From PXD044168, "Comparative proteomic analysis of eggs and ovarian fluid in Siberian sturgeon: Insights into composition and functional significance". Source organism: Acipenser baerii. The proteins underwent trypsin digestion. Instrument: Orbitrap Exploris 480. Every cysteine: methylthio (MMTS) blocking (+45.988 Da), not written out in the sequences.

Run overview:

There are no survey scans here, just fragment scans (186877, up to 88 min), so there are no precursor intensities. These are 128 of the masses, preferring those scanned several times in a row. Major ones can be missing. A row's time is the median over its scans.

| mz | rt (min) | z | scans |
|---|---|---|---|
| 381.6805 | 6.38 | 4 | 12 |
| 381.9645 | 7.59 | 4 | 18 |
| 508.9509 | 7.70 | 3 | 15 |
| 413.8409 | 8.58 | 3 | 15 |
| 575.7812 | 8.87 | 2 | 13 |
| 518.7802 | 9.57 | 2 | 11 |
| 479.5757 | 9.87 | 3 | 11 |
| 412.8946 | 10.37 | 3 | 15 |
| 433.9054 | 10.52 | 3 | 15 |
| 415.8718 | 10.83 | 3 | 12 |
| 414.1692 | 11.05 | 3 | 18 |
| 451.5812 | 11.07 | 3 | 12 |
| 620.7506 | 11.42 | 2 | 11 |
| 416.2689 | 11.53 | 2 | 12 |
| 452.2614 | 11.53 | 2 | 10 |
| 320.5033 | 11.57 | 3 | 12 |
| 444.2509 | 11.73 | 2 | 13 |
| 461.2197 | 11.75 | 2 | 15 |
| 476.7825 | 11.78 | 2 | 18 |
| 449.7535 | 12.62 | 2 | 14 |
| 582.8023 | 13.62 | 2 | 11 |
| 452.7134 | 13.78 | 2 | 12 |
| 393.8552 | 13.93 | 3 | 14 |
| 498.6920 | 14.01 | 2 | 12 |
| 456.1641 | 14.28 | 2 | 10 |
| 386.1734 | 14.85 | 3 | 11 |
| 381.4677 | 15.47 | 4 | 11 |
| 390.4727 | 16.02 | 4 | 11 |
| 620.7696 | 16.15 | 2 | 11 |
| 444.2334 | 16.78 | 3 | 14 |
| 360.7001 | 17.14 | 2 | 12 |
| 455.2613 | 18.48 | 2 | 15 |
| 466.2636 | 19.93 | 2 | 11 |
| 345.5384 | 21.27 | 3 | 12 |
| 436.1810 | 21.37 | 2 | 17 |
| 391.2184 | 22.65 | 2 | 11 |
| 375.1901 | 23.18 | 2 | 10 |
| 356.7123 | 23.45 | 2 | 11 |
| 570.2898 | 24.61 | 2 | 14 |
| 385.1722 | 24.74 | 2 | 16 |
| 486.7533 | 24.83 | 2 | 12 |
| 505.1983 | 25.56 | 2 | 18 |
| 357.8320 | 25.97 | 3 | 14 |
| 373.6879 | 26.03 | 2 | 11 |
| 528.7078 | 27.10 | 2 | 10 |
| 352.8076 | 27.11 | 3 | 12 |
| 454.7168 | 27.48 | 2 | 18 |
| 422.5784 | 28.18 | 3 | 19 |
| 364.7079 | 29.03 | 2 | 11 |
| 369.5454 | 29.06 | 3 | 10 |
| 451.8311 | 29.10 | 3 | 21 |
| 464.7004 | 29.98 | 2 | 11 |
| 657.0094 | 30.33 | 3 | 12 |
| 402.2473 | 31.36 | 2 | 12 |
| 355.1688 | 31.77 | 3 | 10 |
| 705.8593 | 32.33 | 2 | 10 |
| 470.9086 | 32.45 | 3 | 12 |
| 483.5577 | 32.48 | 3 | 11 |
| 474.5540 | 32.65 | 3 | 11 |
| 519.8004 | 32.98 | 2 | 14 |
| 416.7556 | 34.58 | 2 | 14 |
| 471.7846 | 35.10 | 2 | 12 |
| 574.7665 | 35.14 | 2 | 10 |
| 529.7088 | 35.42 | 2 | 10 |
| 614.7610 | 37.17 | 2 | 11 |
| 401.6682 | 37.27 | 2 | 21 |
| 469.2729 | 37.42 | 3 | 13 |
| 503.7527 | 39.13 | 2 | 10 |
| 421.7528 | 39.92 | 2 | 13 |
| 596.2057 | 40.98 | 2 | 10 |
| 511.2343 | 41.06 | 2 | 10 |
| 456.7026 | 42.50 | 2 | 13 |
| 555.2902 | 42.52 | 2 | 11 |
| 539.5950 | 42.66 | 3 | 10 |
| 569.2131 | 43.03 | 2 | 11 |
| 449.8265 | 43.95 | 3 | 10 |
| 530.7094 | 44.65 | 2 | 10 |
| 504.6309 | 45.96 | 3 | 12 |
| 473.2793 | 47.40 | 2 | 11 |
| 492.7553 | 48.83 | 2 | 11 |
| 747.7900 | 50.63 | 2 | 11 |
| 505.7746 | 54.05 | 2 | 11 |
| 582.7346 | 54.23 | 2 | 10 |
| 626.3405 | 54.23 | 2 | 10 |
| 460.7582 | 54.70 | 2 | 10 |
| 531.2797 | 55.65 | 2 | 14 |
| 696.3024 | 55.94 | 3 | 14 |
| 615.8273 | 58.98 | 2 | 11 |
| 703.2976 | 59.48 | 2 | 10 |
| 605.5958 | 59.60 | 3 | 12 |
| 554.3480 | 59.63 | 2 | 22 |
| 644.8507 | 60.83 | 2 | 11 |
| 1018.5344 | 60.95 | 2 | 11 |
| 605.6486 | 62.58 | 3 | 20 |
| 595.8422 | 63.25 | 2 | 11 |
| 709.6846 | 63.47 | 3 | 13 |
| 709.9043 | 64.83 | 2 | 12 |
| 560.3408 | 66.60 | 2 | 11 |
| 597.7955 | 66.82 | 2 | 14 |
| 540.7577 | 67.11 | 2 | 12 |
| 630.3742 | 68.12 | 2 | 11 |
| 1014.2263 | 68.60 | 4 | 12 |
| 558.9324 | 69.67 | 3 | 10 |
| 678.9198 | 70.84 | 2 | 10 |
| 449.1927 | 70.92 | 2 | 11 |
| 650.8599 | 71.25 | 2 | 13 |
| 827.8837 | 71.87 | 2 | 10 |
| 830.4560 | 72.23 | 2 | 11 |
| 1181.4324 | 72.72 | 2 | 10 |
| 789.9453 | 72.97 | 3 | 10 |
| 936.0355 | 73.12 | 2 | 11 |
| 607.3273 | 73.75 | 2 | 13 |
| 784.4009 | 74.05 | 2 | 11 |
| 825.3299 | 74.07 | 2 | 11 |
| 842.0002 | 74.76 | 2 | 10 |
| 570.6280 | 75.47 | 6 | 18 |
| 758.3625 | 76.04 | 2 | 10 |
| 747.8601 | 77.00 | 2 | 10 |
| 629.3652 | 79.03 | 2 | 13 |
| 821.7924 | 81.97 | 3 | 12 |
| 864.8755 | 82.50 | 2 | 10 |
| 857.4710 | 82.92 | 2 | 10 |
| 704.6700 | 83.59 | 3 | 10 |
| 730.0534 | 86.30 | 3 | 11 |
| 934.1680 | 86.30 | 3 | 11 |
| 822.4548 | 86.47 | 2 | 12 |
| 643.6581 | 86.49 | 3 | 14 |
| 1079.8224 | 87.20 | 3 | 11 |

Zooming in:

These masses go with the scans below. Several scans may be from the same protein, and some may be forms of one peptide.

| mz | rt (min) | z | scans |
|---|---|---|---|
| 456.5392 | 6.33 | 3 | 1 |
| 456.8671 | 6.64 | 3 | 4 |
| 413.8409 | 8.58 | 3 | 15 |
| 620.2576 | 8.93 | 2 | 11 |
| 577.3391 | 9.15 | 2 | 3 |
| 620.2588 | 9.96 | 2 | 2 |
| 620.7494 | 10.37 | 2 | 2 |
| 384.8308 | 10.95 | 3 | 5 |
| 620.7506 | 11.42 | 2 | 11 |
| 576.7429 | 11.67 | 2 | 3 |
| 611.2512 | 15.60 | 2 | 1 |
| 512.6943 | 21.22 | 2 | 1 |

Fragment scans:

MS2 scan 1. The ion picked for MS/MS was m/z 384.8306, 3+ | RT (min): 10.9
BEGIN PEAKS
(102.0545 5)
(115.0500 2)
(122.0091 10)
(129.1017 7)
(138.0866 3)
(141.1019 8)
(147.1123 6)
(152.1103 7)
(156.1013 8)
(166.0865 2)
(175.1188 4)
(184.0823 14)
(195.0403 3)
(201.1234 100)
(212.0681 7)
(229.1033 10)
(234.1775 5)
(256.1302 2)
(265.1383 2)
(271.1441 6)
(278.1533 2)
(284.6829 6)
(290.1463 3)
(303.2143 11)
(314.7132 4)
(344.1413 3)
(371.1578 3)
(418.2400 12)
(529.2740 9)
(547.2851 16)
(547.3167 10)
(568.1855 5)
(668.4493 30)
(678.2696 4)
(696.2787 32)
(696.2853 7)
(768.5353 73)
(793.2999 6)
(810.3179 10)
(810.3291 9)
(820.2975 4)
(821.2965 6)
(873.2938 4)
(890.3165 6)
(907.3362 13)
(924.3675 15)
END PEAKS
Match: DLNNCEDRK
Estimated confidence: 99%
Could also be: none found
From: Vitellogenin (EOD39_12989, A0A662YPP2, Acipenser ruthenus)
Assigned peaks: y(1)+ 147.11; y(2)+ 303.21; y(2)++ 152.11; y(3)+ 418.24; y(4)+ 547.29; y(5)+ 696.28; y(6)+ 810.32; y(7)+ 924.37; y(1)-H2O+ 129.10; y(4)-H2O+ 529.27; y(4)-H2O++ 265.14; y(5)-H2O+ 678.27; y(6)-NH3+ 793.30; y(7)-NH3+ 907.34; a(2)+ 201.12; imm E 102.05

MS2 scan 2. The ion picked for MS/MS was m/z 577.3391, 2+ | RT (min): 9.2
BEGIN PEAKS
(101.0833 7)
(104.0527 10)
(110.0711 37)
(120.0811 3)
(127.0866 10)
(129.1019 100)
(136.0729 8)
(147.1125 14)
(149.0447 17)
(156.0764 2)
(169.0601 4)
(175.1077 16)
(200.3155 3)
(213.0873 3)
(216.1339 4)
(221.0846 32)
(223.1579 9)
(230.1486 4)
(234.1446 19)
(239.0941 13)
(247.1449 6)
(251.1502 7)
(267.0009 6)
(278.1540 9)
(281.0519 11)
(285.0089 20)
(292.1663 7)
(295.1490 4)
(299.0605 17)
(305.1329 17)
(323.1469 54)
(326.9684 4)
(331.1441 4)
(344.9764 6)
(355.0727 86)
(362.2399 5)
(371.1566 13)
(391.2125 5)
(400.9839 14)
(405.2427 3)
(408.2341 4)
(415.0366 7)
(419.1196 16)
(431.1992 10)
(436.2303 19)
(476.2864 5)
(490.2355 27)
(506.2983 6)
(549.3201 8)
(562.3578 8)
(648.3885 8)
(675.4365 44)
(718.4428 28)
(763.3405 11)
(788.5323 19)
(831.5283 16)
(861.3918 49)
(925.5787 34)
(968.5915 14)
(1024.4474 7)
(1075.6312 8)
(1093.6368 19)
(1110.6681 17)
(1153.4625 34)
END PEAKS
Match: ANHIIVTK[Carbamyl]SK
Estimated confidence: 85%
Could also be: none found
From: Vitellogenin (EOD39_12989, A0A662YPP2, Acipenser ruthenus)
Assigned peaks: y(1)+ 147.11; y(2)+ 234.14; y(3)+ 405.24; y(4)+ 506.30; y(6)+ 718.44; y(7)+ 831.53; y(8)+ 968.59; b(3)+ 323.15; b(4)+ 436.23; b(5)+ 549.32; b(6)+ 648.39; y(1)-H2O+ 129.10; y(2)-H2O+ 216.13; y(8)-NH3++ 476.29; b(2)-NH3+ 169.06; b(3)-H2O+ 305.13; a(3)+ 295.15; a(4)+ 408.23; imm H 110.07

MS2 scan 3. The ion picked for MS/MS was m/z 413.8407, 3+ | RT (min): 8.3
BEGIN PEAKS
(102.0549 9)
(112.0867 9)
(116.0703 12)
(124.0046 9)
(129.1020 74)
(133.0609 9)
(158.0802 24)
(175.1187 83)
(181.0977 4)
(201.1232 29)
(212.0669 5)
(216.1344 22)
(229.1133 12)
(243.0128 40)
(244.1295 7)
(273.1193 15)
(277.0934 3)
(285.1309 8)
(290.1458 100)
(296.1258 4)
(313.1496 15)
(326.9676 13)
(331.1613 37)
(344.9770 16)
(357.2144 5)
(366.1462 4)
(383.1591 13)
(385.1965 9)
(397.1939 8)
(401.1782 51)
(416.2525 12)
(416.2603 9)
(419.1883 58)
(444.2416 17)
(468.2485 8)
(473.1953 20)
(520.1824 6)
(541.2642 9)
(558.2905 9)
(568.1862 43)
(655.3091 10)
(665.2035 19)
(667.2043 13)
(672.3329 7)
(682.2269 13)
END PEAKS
Match: SKDLNNCEDR
Estimated confidence: 99%
Could also be: none found
From: Vitellogenin (EOD39_12989, A0A662YPP2, Acipenser ruthenus)
Assigned peaks: y(1)+ 175.12; y(2)+ 290.15; y(3)+ 419.19; y(4)+ 568.19; y(5)+ 682.23; b(2)+ 216.13; b(3)+ 331.16; b(4)+ 444.24; b(5)+ 558.29; b(6)+ 672.33; y(2)-NH3+ 273.12; y(3)-H2O+ 401.18; y(5)-NH3+ 665.20; b(3)-H2O+ 313.15; b(5)-NH3+ 541.26; b(6)-NH3+ 655.31; a(4)+ 416.25; internal KD 244.13; internal KDL 357.21; imm E 102.05; imm R-NH3 112.09

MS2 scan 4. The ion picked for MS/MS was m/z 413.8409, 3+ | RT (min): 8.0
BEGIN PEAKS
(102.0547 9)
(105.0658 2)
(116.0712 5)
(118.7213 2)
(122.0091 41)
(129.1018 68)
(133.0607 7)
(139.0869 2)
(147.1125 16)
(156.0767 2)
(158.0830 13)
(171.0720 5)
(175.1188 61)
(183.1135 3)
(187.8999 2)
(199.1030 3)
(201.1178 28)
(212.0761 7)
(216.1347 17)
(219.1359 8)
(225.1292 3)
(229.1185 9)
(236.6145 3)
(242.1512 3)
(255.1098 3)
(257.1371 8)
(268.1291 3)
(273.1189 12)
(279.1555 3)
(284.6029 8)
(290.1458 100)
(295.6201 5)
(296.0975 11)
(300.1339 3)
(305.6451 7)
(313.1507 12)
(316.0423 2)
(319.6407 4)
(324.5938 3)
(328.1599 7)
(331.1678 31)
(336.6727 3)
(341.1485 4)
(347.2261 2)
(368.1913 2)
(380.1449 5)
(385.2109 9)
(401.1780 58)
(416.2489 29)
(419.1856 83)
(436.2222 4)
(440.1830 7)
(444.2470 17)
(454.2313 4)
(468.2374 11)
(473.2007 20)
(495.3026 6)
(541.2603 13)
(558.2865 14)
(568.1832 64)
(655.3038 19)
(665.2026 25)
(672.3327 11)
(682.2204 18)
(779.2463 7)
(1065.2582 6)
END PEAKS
Same precursor as scan 3 and at about the same time. The peaks in common include that scan's b(4)+, b(5)+, b(6)+, y(1)+, y(2)+, y(3)+, y(4)+ and y(5)+.
Match: SKDLNNCEDR
Estimated confidence: 99%
Could also be: none found
From: Vitellogenin (EOD39_12989, A0A662YPP2, Acipenser ruthenus)
Assigned peaks: y(1)+ 175.12; y(2)+ 290.15; y(3)+ 419.19; y(4)+ 568.18; y(5)+ 682.22; b(2)+ 216.13; b(3)+ 331.17; b(4)+ 444.25; b(5)+ 558.29; b(6)+ 672.33; b(6)++ 336.67; y(2)-NH3+ 273.12; y(3)-H2O+ 401.18; y(5)-NH3+ 665.20; y(6)-NH3+ 779.25; b(3)-H2O+ 313.15; b(5)-NH3+ 541.26; b(6)-NH3+ 655.30; b(6)-NH3++ 328.16; a(4)+ 416.25; internal DL 229.12; imm E 102.05

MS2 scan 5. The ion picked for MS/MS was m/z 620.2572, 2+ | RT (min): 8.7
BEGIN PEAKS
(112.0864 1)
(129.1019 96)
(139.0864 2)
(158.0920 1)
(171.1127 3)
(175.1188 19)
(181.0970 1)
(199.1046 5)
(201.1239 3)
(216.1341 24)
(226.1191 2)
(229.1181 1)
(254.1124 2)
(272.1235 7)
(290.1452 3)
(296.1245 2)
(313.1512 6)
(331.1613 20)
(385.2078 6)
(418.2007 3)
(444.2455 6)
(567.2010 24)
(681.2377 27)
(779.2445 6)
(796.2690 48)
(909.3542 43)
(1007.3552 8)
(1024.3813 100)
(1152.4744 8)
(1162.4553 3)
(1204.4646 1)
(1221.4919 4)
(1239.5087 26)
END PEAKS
Same neutral mass as scan 3, in a different charge state and at about the same time. The peaks in common include that scan's b(2)+, b(3)+, b(4)+, y(1)+ and y(2)+.
Match: SKDLNNCEDR
Estimated confidence: 99%
Could also be: none found
From: Vitellogenin (EOD39_12989, A0A662YPP2, Acipenser ruthenus)
Assigned peaks: y(1)+ 175.12; y(2)+ 290.15; y(6)+ 796.27; y(7)+ 909.35; y(8)+ 1024.38; y(9)+ 1152.47; b(2)+ 216.13; b(3)+ 331.16; b(4)+ 444.25; y(1)-NH3+ 158.09; y(6)-NH3+ 779.24; y(8)-NH3+ 1007.36; b(2)-NH3+ 199.10; b(3)-H2O+ 313.15; precursor+ 1239.51; internal DL-CO 201.12; internal DL 229.12; imm R-NH3 112.09

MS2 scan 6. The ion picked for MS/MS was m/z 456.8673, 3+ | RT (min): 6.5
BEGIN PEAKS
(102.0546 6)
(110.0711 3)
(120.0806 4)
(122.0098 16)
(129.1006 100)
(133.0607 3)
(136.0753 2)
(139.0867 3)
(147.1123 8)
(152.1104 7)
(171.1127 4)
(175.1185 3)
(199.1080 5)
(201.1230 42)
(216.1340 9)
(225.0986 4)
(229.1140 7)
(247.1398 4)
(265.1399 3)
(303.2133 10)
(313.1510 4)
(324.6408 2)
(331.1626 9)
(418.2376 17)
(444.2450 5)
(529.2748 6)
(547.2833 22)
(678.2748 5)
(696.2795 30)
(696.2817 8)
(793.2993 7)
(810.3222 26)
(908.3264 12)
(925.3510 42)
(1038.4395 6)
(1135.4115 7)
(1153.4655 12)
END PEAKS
Relative to scan 4, the neutral mass is about 129.08 Da heavier. The peaks in common include scan 4's b(2)+, b(3)+ and b(4)+.
Match: SKDLN[Deamidated]NCEDRK
Estimated confidence: 98%
Could also be: none found
From: Vitellogenin (EOD39_12989, A0A662YPP2, Acipenser ruthenus)
Assigned peaks: y(1)+ 147.11; y(2)+ 303.21; y(2)++ 152.11; y(3)+ 418.24; y(4)+ 547.28; y(5)+ 696.28; y(6)+ 810.32; y(7)+ 925.35; y(8)+ 1038.44; y(9)+ 1153.47; b(2)+ 216.13; b(3)+ 331.16; b(4)+ 444.25; y(1)-H2O+ 129.10; y(4)-H2O+ 529.27; y(4)-H2O++ 265.14; y(5)-H2O+ 678.27; y(6)-NH3+ 793.30; y(7)-NH3+ 908.33; b(2)-NH3+ 199.11; b(3)-H2O+ 313.15; imm E 102.05

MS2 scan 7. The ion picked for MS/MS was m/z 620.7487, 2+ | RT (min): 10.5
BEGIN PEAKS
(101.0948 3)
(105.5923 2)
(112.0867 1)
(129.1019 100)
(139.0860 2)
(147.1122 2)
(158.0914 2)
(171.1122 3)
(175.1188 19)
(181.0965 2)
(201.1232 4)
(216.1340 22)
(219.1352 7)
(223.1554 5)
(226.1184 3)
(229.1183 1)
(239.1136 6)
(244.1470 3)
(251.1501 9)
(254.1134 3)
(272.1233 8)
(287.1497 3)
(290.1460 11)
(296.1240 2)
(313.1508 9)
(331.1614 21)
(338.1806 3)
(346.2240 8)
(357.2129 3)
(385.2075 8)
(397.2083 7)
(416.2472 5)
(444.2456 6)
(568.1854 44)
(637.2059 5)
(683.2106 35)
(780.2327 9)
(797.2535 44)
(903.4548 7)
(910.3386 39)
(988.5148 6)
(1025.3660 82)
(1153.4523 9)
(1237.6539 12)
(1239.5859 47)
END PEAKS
Compared with scan 4, this peptide measures about 0.98 Da heavier. The peaks in common include scan 4's b(2)+, b(3)+, b(4)+, y(1)+, y(2)+ and y(4)+. Shifted by that mass: that scan's y(5)+ to 683.21.
Match: SKDLNN[Deamidated]CEDR
Estimated confidence: 99%
Could also be: none found
From: Vitellogenin (EOD39_12989, A0A662YPP2, Acipenser ruthenus)
Assigned peaks: y(1)+ 175.12; y(2)+ 290.15; y(4)+ 568.19; y(5)+ 683.21; y(6)+ 797.25; y(7)+ 910.34; y(8)+ 1025.37; y(9)+ 1153.45; b(2)+ 216.13; b(3)+ 331.16; b(4)+ 444.25; y(1)-NH3+ 158.09; y(6)-NH3+ 780.23; b(3)-H2O+ 313.15; a(4)+ 416.25; internal DL-CO 201.12; internal DL 229.12; internal KDL 357.21; imm R-NH3 112.09

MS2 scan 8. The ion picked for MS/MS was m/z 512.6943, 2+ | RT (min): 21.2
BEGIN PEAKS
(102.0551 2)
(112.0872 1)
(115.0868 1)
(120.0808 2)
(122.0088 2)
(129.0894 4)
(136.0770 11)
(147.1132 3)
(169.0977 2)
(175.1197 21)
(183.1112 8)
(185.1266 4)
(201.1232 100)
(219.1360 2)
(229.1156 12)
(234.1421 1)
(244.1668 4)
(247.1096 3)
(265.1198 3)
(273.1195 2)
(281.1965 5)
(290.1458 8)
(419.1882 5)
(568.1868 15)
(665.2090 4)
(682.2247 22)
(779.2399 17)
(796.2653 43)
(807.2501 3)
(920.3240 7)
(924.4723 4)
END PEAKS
Against scan 1, this peptide measures about 128.10 Da lighter. Moved by the same mass: that scan's y(2)+ to 175.12 (y(1)+ here), y(3)+ to 290.15 (y(2)+ here), y(4)+ to 419.19 (y(3)+ here), y(5)+ to 568.19 (y(4)+ here), y(6)+ to 682.22 (y(5)+ here).
Match: DLNNCEDR
Estimated confidence: 99%
Could also be: none found
From: Vitellogenin (EOD39_12989, A0A662YPP2, Acipenser ruthenus)
Assigned peaks: y(1)+ 175.12; y(2)+ 290.15; y(3)+ 419.19; y(4)+ 568.19; y(5)+ 682.22; y(6)+ 796.27; b(2)+ 229.12; y(2)-NH3+ 273.12; y(5)-NH3+ 665.21; y(6)-NH3+ 779.24; a(2)+ 201.12; imm E 102.06; imm R-NH3 112.09

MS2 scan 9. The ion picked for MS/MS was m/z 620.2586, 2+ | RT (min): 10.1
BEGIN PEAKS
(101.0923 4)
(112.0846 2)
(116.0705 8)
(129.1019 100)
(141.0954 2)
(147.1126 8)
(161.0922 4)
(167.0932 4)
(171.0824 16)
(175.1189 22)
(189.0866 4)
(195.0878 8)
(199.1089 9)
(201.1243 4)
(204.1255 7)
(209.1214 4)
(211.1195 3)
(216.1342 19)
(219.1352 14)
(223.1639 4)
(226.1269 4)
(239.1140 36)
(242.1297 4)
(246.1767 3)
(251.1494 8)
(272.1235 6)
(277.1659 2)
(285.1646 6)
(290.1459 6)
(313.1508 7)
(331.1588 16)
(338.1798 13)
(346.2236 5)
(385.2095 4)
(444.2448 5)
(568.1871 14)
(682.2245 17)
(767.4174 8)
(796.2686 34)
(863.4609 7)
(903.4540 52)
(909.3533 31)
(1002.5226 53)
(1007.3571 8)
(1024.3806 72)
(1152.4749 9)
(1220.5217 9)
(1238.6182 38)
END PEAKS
The same neutral mass as scan 4, in a different charge state, but 2 min later. Shared peaks include that scan's b(2)+, b(3)+, b(4)+, y(1)+, y(2)+, y(4)+ and y(5)+.
Match: SKDLNNCEDR
Estimated confidence: 99%
Could also be: none found
From: Vitellogenin (EOD39_12989, A0A662YPP2, Acipenser ruthenus)
Assigned peaks: y(1)+ 175.12; y(2)+ 290.15; y(4)+ 568.19; y(5)+ 682.22; y(6)+ 796.27; y(7)+ 909.35; y(8)+ 1024.38; y(9)+ 1152.47; b(2)+ 216.13; b(3)+ 331.16; b(4)+ 444.24; y(8)-NH3+ 1007.36; b(2)-NH3+ 199.11; b(3)-H2O+ 313.15

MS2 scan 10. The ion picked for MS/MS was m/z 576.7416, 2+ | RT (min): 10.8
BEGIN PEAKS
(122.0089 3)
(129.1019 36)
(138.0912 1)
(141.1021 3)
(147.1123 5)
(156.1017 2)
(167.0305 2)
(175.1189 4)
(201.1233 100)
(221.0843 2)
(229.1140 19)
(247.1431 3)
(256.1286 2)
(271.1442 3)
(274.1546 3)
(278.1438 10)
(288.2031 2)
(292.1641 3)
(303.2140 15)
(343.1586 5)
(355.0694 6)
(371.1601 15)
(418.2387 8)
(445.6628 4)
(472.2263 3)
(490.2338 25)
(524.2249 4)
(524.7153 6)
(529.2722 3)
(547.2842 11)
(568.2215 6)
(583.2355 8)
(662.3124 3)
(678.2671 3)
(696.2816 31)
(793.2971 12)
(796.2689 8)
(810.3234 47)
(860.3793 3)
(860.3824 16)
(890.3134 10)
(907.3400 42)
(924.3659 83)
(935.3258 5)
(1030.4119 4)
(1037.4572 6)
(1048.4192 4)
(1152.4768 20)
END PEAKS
Same neutral mass as scan 1, at another charge and at about the same time. Recurring here: that scan's y(1)+, y(2)+, y(3)+, y(4)+, y(5)+, y(6)+ and y(7)+.
Match: DLNNCEDRK
Estimated confidence: 99%
Could also be: none found
From: Vitellogenin (EOD39_12989, A0A662YPP2, Acipenser ruthenus)
Assigned peaks: y(1)+ 147.11; y(2)+ 303.21; y(3)+ 418.24; y(4)+ 547.28; y(5)+ 696.28; y(6)+ 810.32; y(7)+ 924.37; y(8)+ 1037.46; b(2)+ 229.11; b(3)+ 343.16; y(1)-H2O+ 129.10; y(4)-H2O+ 529.27; y(5)-H2O+ 678.27; y(6)-NH3+ 793.30; y(7)-NH3+ 907.34; a(2)+ 201.12; precursor-NH3++ 568.22; precursor+ 1152.48

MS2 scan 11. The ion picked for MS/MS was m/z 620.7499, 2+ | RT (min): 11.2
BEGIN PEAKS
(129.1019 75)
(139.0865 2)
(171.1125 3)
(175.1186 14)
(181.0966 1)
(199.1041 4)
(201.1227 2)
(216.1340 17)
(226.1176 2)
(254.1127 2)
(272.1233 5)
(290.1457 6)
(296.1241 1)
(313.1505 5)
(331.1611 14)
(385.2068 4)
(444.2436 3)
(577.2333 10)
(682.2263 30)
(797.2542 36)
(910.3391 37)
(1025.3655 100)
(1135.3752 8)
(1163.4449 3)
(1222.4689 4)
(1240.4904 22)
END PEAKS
Same precursor as scan 7. A modification may sit on another residue here, which would move the fragments between the two sites. Recurring here: scan 7's b(2)+, b(3)+, b(4)+, y(1)+, y(2)+, y(6)+, y(7)+ and y(8)+.
Match: SKDLN[Deamidated]NCEDR
Estimated confidence: 98%
Could also be: none found
From: Vitellogenin (EOD39_12989, A0A662YPP2, Acipenser ruthenus)
Assigned peaks: y(1)+ 175.12; y(2)+ 290.15; y(5)+ 682.23; y(6)+ 797.25; y(7)+ 910.34; y(8)+ 1025.37; y(9)++ 577.23; b(2)+ 216.13; b(3)+ 331.16; b(4)+ 444.24; b(3)-H2O+ 313.15; precursor+ 1240.49

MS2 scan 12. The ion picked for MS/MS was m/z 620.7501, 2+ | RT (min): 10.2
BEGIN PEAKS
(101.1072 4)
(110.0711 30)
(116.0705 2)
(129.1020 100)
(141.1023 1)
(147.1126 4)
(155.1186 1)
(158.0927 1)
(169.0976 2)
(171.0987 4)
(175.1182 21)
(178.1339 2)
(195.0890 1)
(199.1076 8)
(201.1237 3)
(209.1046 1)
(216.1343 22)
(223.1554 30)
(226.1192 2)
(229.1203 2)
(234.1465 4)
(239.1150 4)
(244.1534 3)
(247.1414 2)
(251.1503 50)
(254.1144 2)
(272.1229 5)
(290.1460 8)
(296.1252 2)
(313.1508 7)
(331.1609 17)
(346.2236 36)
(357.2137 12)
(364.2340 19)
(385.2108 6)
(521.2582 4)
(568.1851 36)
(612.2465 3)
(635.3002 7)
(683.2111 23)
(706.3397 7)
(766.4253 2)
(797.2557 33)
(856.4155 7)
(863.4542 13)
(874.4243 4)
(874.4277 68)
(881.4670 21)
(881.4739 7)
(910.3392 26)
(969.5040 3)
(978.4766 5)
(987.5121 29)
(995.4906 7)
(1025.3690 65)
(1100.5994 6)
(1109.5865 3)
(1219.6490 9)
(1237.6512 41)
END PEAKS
The same precursor as scan 11. A modification may sit on another residue here, which would move the fragments between the two sites. Shared peaks include that scan's b(2)+, b(3)+, y(1)+, y(2)+, y(6)+, y(7)+ and y(8)+.
Match: SKDLNN[Deamidated]CEDR
Estimated confidence: 99%
Could also be: none found
From: Vitellogenin (EOD39_12989, A0A662YPP2, Acipenser ruthenus)
Assigned peaks: y(1)+ 175.12; y(2)+ 290.15; y(4)+ 568.19; y(5)+ 683.21; y(6)+ 797.26; y(7)+ 910.34; y(8)+ 1025.37; b(2)+ 216.13; b(3)+ 331.16; y(1)-NH3+ 158.09; b(2)-NH3+ 199.11; b(3)-H2O+ 313.15; internal KDL 357.21; imm K 101.11

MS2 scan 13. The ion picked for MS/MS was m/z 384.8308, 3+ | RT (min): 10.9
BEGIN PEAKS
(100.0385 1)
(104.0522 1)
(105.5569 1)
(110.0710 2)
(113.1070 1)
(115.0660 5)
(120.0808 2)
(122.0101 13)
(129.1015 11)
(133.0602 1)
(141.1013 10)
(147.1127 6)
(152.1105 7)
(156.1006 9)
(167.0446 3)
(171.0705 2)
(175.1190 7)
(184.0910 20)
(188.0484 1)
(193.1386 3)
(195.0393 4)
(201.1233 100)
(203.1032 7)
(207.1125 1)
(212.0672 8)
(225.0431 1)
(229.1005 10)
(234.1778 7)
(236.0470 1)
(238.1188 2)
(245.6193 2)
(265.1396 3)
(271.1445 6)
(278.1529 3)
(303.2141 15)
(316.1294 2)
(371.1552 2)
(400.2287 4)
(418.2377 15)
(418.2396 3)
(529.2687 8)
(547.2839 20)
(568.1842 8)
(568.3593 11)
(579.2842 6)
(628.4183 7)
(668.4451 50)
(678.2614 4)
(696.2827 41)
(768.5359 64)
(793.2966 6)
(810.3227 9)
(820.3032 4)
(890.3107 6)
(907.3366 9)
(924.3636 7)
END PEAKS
The same precursor as scan 1 and at about the same time. Recurring here: scan 1's y(1)+, y(2)+, y(2)++, y(3)+, y(4)+, y(5)+, y(6)+ and y(7)+.
Match: DLNNCEDRK
Estimated confidence: 99%
Could also be: none found
From: Vitellogenin (EOD39_12989, A0A662YPP2, Acipenser ruthenus)
Assigned peaks: y(1)+ 147.11; y(2)+ 303.21; y(2)++ 152.11; y(3)+ 418.24; y(4)+ 547.28; y(5)+ 696.28; y(6)+ 810.32; y(7)+ 924.36; y(1)-H2O+ 129.10; y(3)-H2O+ 400.23; y(4)-H2O+ 529.27; y(4)-H2O++ 265.14; y(6)-NH3+ 793.30; y(7)-NH3+ 907.34; a(2)+ 201.12

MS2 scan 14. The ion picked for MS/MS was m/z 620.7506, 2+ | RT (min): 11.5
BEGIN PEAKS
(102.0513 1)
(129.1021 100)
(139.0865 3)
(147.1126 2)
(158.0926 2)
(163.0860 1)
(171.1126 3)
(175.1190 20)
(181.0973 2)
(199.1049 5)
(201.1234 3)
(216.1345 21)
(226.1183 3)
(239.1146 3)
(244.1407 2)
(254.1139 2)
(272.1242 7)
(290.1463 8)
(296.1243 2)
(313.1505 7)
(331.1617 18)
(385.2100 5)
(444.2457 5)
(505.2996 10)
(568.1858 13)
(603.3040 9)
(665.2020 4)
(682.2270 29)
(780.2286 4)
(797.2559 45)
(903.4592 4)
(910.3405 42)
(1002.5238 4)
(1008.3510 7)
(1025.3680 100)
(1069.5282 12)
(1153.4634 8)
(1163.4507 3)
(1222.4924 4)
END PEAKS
Same precursor as scan 12. A modification may sit on another residue here, which would move the fragments between the two sites. Shared peaks include that scan's b(2)+, b(3)+, y(1)+, y(2)+, y(4)+, y(6)+, y(7)+ and y(8)+.
Match: SKDLN[Deamidated]NCEDR
Estimated confidence: 98%
Could also be: none found
From: Vitellogenin (EOD39_12989, A0A662YPP2, Acipenser ruthenus)
Assigned peaks: y(1)+ 175.12; y(2)+ 290.15; y(4)+ 568.19; y(5)+ 682.23; y(6)+ 797.26; y(7)+ 910.34; y(8)+ 1025.37; y(9)+ 1153.46; b(2)+ 216.13; b(3)+ 331.16; b(4)+ 444.25; y(1)-NH3+ 158.09; y(5)-NH3+ 665.20; y(6)-NH3+ 780.23; b(2)-NH3+ 199.10; b(3)-H2O+ 313.15

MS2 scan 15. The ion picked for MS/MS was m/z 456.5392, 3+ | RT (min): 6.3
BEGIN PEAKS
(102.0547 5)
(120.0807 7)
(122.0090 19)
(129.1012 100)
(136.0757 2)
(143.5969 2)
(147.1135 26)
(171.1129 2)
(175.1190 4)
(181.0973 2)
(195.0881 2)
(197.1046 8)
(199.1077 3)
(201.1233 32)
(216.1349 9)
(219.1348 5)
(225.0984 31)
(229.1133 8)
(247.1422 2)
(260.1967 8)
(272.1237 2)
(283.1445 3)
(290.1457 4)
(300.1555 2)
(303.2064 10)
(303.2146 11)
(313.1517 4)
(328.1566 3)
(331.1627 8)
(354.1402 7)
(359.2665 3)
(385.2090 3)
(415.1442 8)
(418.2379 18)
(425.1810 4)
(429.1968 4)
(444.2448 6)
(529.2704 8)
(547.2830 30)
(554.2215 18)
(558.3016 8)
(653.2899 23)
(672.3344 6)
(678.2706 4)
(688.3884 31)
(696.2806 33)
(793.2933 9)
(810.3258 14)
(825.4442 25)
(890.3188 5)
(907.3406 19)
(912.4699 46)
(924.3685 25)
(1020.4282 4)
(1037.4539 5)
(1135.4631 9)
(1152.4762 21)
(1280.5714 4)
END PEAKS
Compared with scan 6, this peptide measures about 0.98 Da lighter. The peaks in common include that scan's b(3)+, b(4)+, y(1)+, y(2)+, y(3)+, y(4)+, y(5)+ and y(6)+. Moved by the same mass: that scan's y(7)+ to 924.37, y(8)+ to 1037.45, y(9)+ to 1152.48.
Match: SKDLNNCEDRK
Estimated confidence: 99%
Could also be: none found
From: Vitellogenin (EOD39_12989, A0A662YPP2, Acipenser ruthenus)
Assigned peaks: y(1)+ 147.11; y(2)+ 303.21; y(3)+ 418.24; y(4)+ 547.28; y(5)+ 696.28; y(6)+ 810.33; y(7)+ 924.37; y(8)+ 1037.45; y(9)+ 1152.48; y(10)+ 1280.57; b(2)+ 216.13; b(3)+ 331.16; b(4)+ 444.24; b(6)+ 672.33; y(1)-H2O+ 129.10; y(2)-NH3++ 143.60; y(4)-H2O+ 529.27; y(5)-H2O+ 678.27; y(6)-NH3+ 793.29; y(7)-NH3+ 907.34; y(8)-NH3+ 1020.43; y(9)-NH3+ 1135.46; b(2)-NH3+ 199.11; b(3)-H2O+ 313.15; b(6)-NH3++ 328.16; imm E 102.05
Likely also present: SHEAEVLK (2+, m/z 456.74): b(2)+ 225.10; y(2)+ 260.20; b(3)+ 354.14; y(3)+ 359.27; b(4)+ 425.18; b(5)+ 554.22; b(6)+ 653.29; y(6)+ 688.39; y(7)+ 825.44

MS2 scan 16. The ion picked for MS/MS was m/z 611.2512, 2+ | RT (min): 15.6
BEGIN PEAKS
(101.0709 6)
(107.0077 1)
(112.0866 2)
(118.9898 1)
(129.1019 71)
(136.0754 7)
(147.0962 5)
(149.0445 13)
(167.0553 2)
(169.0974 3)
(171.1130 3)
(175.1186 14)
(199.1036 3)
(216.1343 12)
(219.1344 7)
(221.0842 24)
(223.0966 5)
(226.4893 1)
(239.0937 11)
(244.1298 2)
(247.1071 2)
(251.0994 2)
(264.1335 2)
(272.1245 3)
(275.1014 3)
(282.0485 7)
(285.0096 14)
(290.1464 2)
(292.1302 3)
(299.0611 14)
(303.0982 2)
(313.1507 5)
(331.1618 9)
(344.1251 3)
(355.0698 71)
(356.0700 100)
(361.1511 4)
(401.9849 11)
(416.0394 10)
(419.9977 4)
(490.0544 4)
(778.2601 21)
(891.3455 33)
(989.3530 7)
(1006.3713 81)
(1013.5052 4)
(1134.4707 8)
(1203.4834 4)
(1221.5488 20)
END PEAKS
Relative to scan 5, the neutral mass is about 18.01 Da lighter. Recurring here: that scan's b(2)+, b(3)+, y(1)+ and y(2)+. Shifted by that mass: scan 5's y(6)+ to 778.26, y(7)+ to 891.35, y(8)+ to 1006.37, y(9)+ to 1134.47.
Match: SKDLNNCE[Dehydrated]DR
Estimated confidence: 80%
Could also be: SKDLNNCED[Dehydrated]R (prob. 10%)
From: Vitellogenin (EOD39_12989, A0A662YPP2, Acipenser ruthenus)
Assigned peaks (best match): y(1)+ 175.12; y(2)+ 290.15; y(6)+ 778.26; y(7)+ 891.35; y(8)+ 1006.37; y(9)+ 1134.47; b(2)+ 216.13; b(3)+ 331.16; y(8)-NH3+ 989.35; b(3)-H2O+ 313.15; imm R-NH3 112.09

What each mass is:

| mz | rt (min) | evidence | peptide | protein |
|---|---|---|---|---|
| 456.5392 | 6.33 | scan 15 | SKDLNNCEDRK | Vitellogenin (A0A662YPP2) |
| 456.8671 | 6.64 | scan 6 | SKDLN[Deamidated]NCEDRK | Vitellogenin (A0A662YPP2) |
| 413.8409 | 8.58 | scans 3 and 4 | SKDLNNCEDR | Vitellogenin (A0A662YPP2) |
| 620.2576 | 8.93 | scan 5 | SKDLNNCEDR | Vitellogenin (A0A662YPP2) |
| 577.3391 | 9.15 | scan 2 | ANHIIVTK[Carbamyl]SK | Vitellogenin (A0A662YPP2) |
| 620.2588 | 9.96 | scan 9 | SKDLNNCEDR | Vitellogenin (A0A662YPP2) |
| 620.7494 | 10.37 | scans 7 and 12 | SKDLNN[Deamidated]CEDR | Vitellogenin (A0A662YPP2) |
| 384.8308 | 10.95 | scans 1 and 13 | DLNNCEDRK | Vitellogenin (A0A662YPP2) |
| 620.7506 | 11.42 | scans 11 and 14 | SKDLN[Deamidated]NCEDR | Vitellogenin (A0A662YPP2) |
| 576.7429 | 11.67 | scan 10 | DLNNCEDRK | Vitellogenin (A0A662YPP2) |
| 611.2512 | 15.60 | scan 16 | SKDLNNCE[Dehydrated]DR (site uncertain) | Vitellogenin (A0A662YPP2) |
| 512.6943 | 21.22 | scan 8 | DLNNCEDR | Vitellogenin (A0A662YPP2) |

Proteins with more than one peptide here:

- Scans 1, 2, 3, 4, 5, 6, 7, 8, 9, 10, 11, 12, 13, 14, 15 and 16: 5 peptides of Vitellogenin (EOD39_12989, A0A662YPP2, Acipenser ruthenus). These scans cover residues 170-188 of its 1635 residues.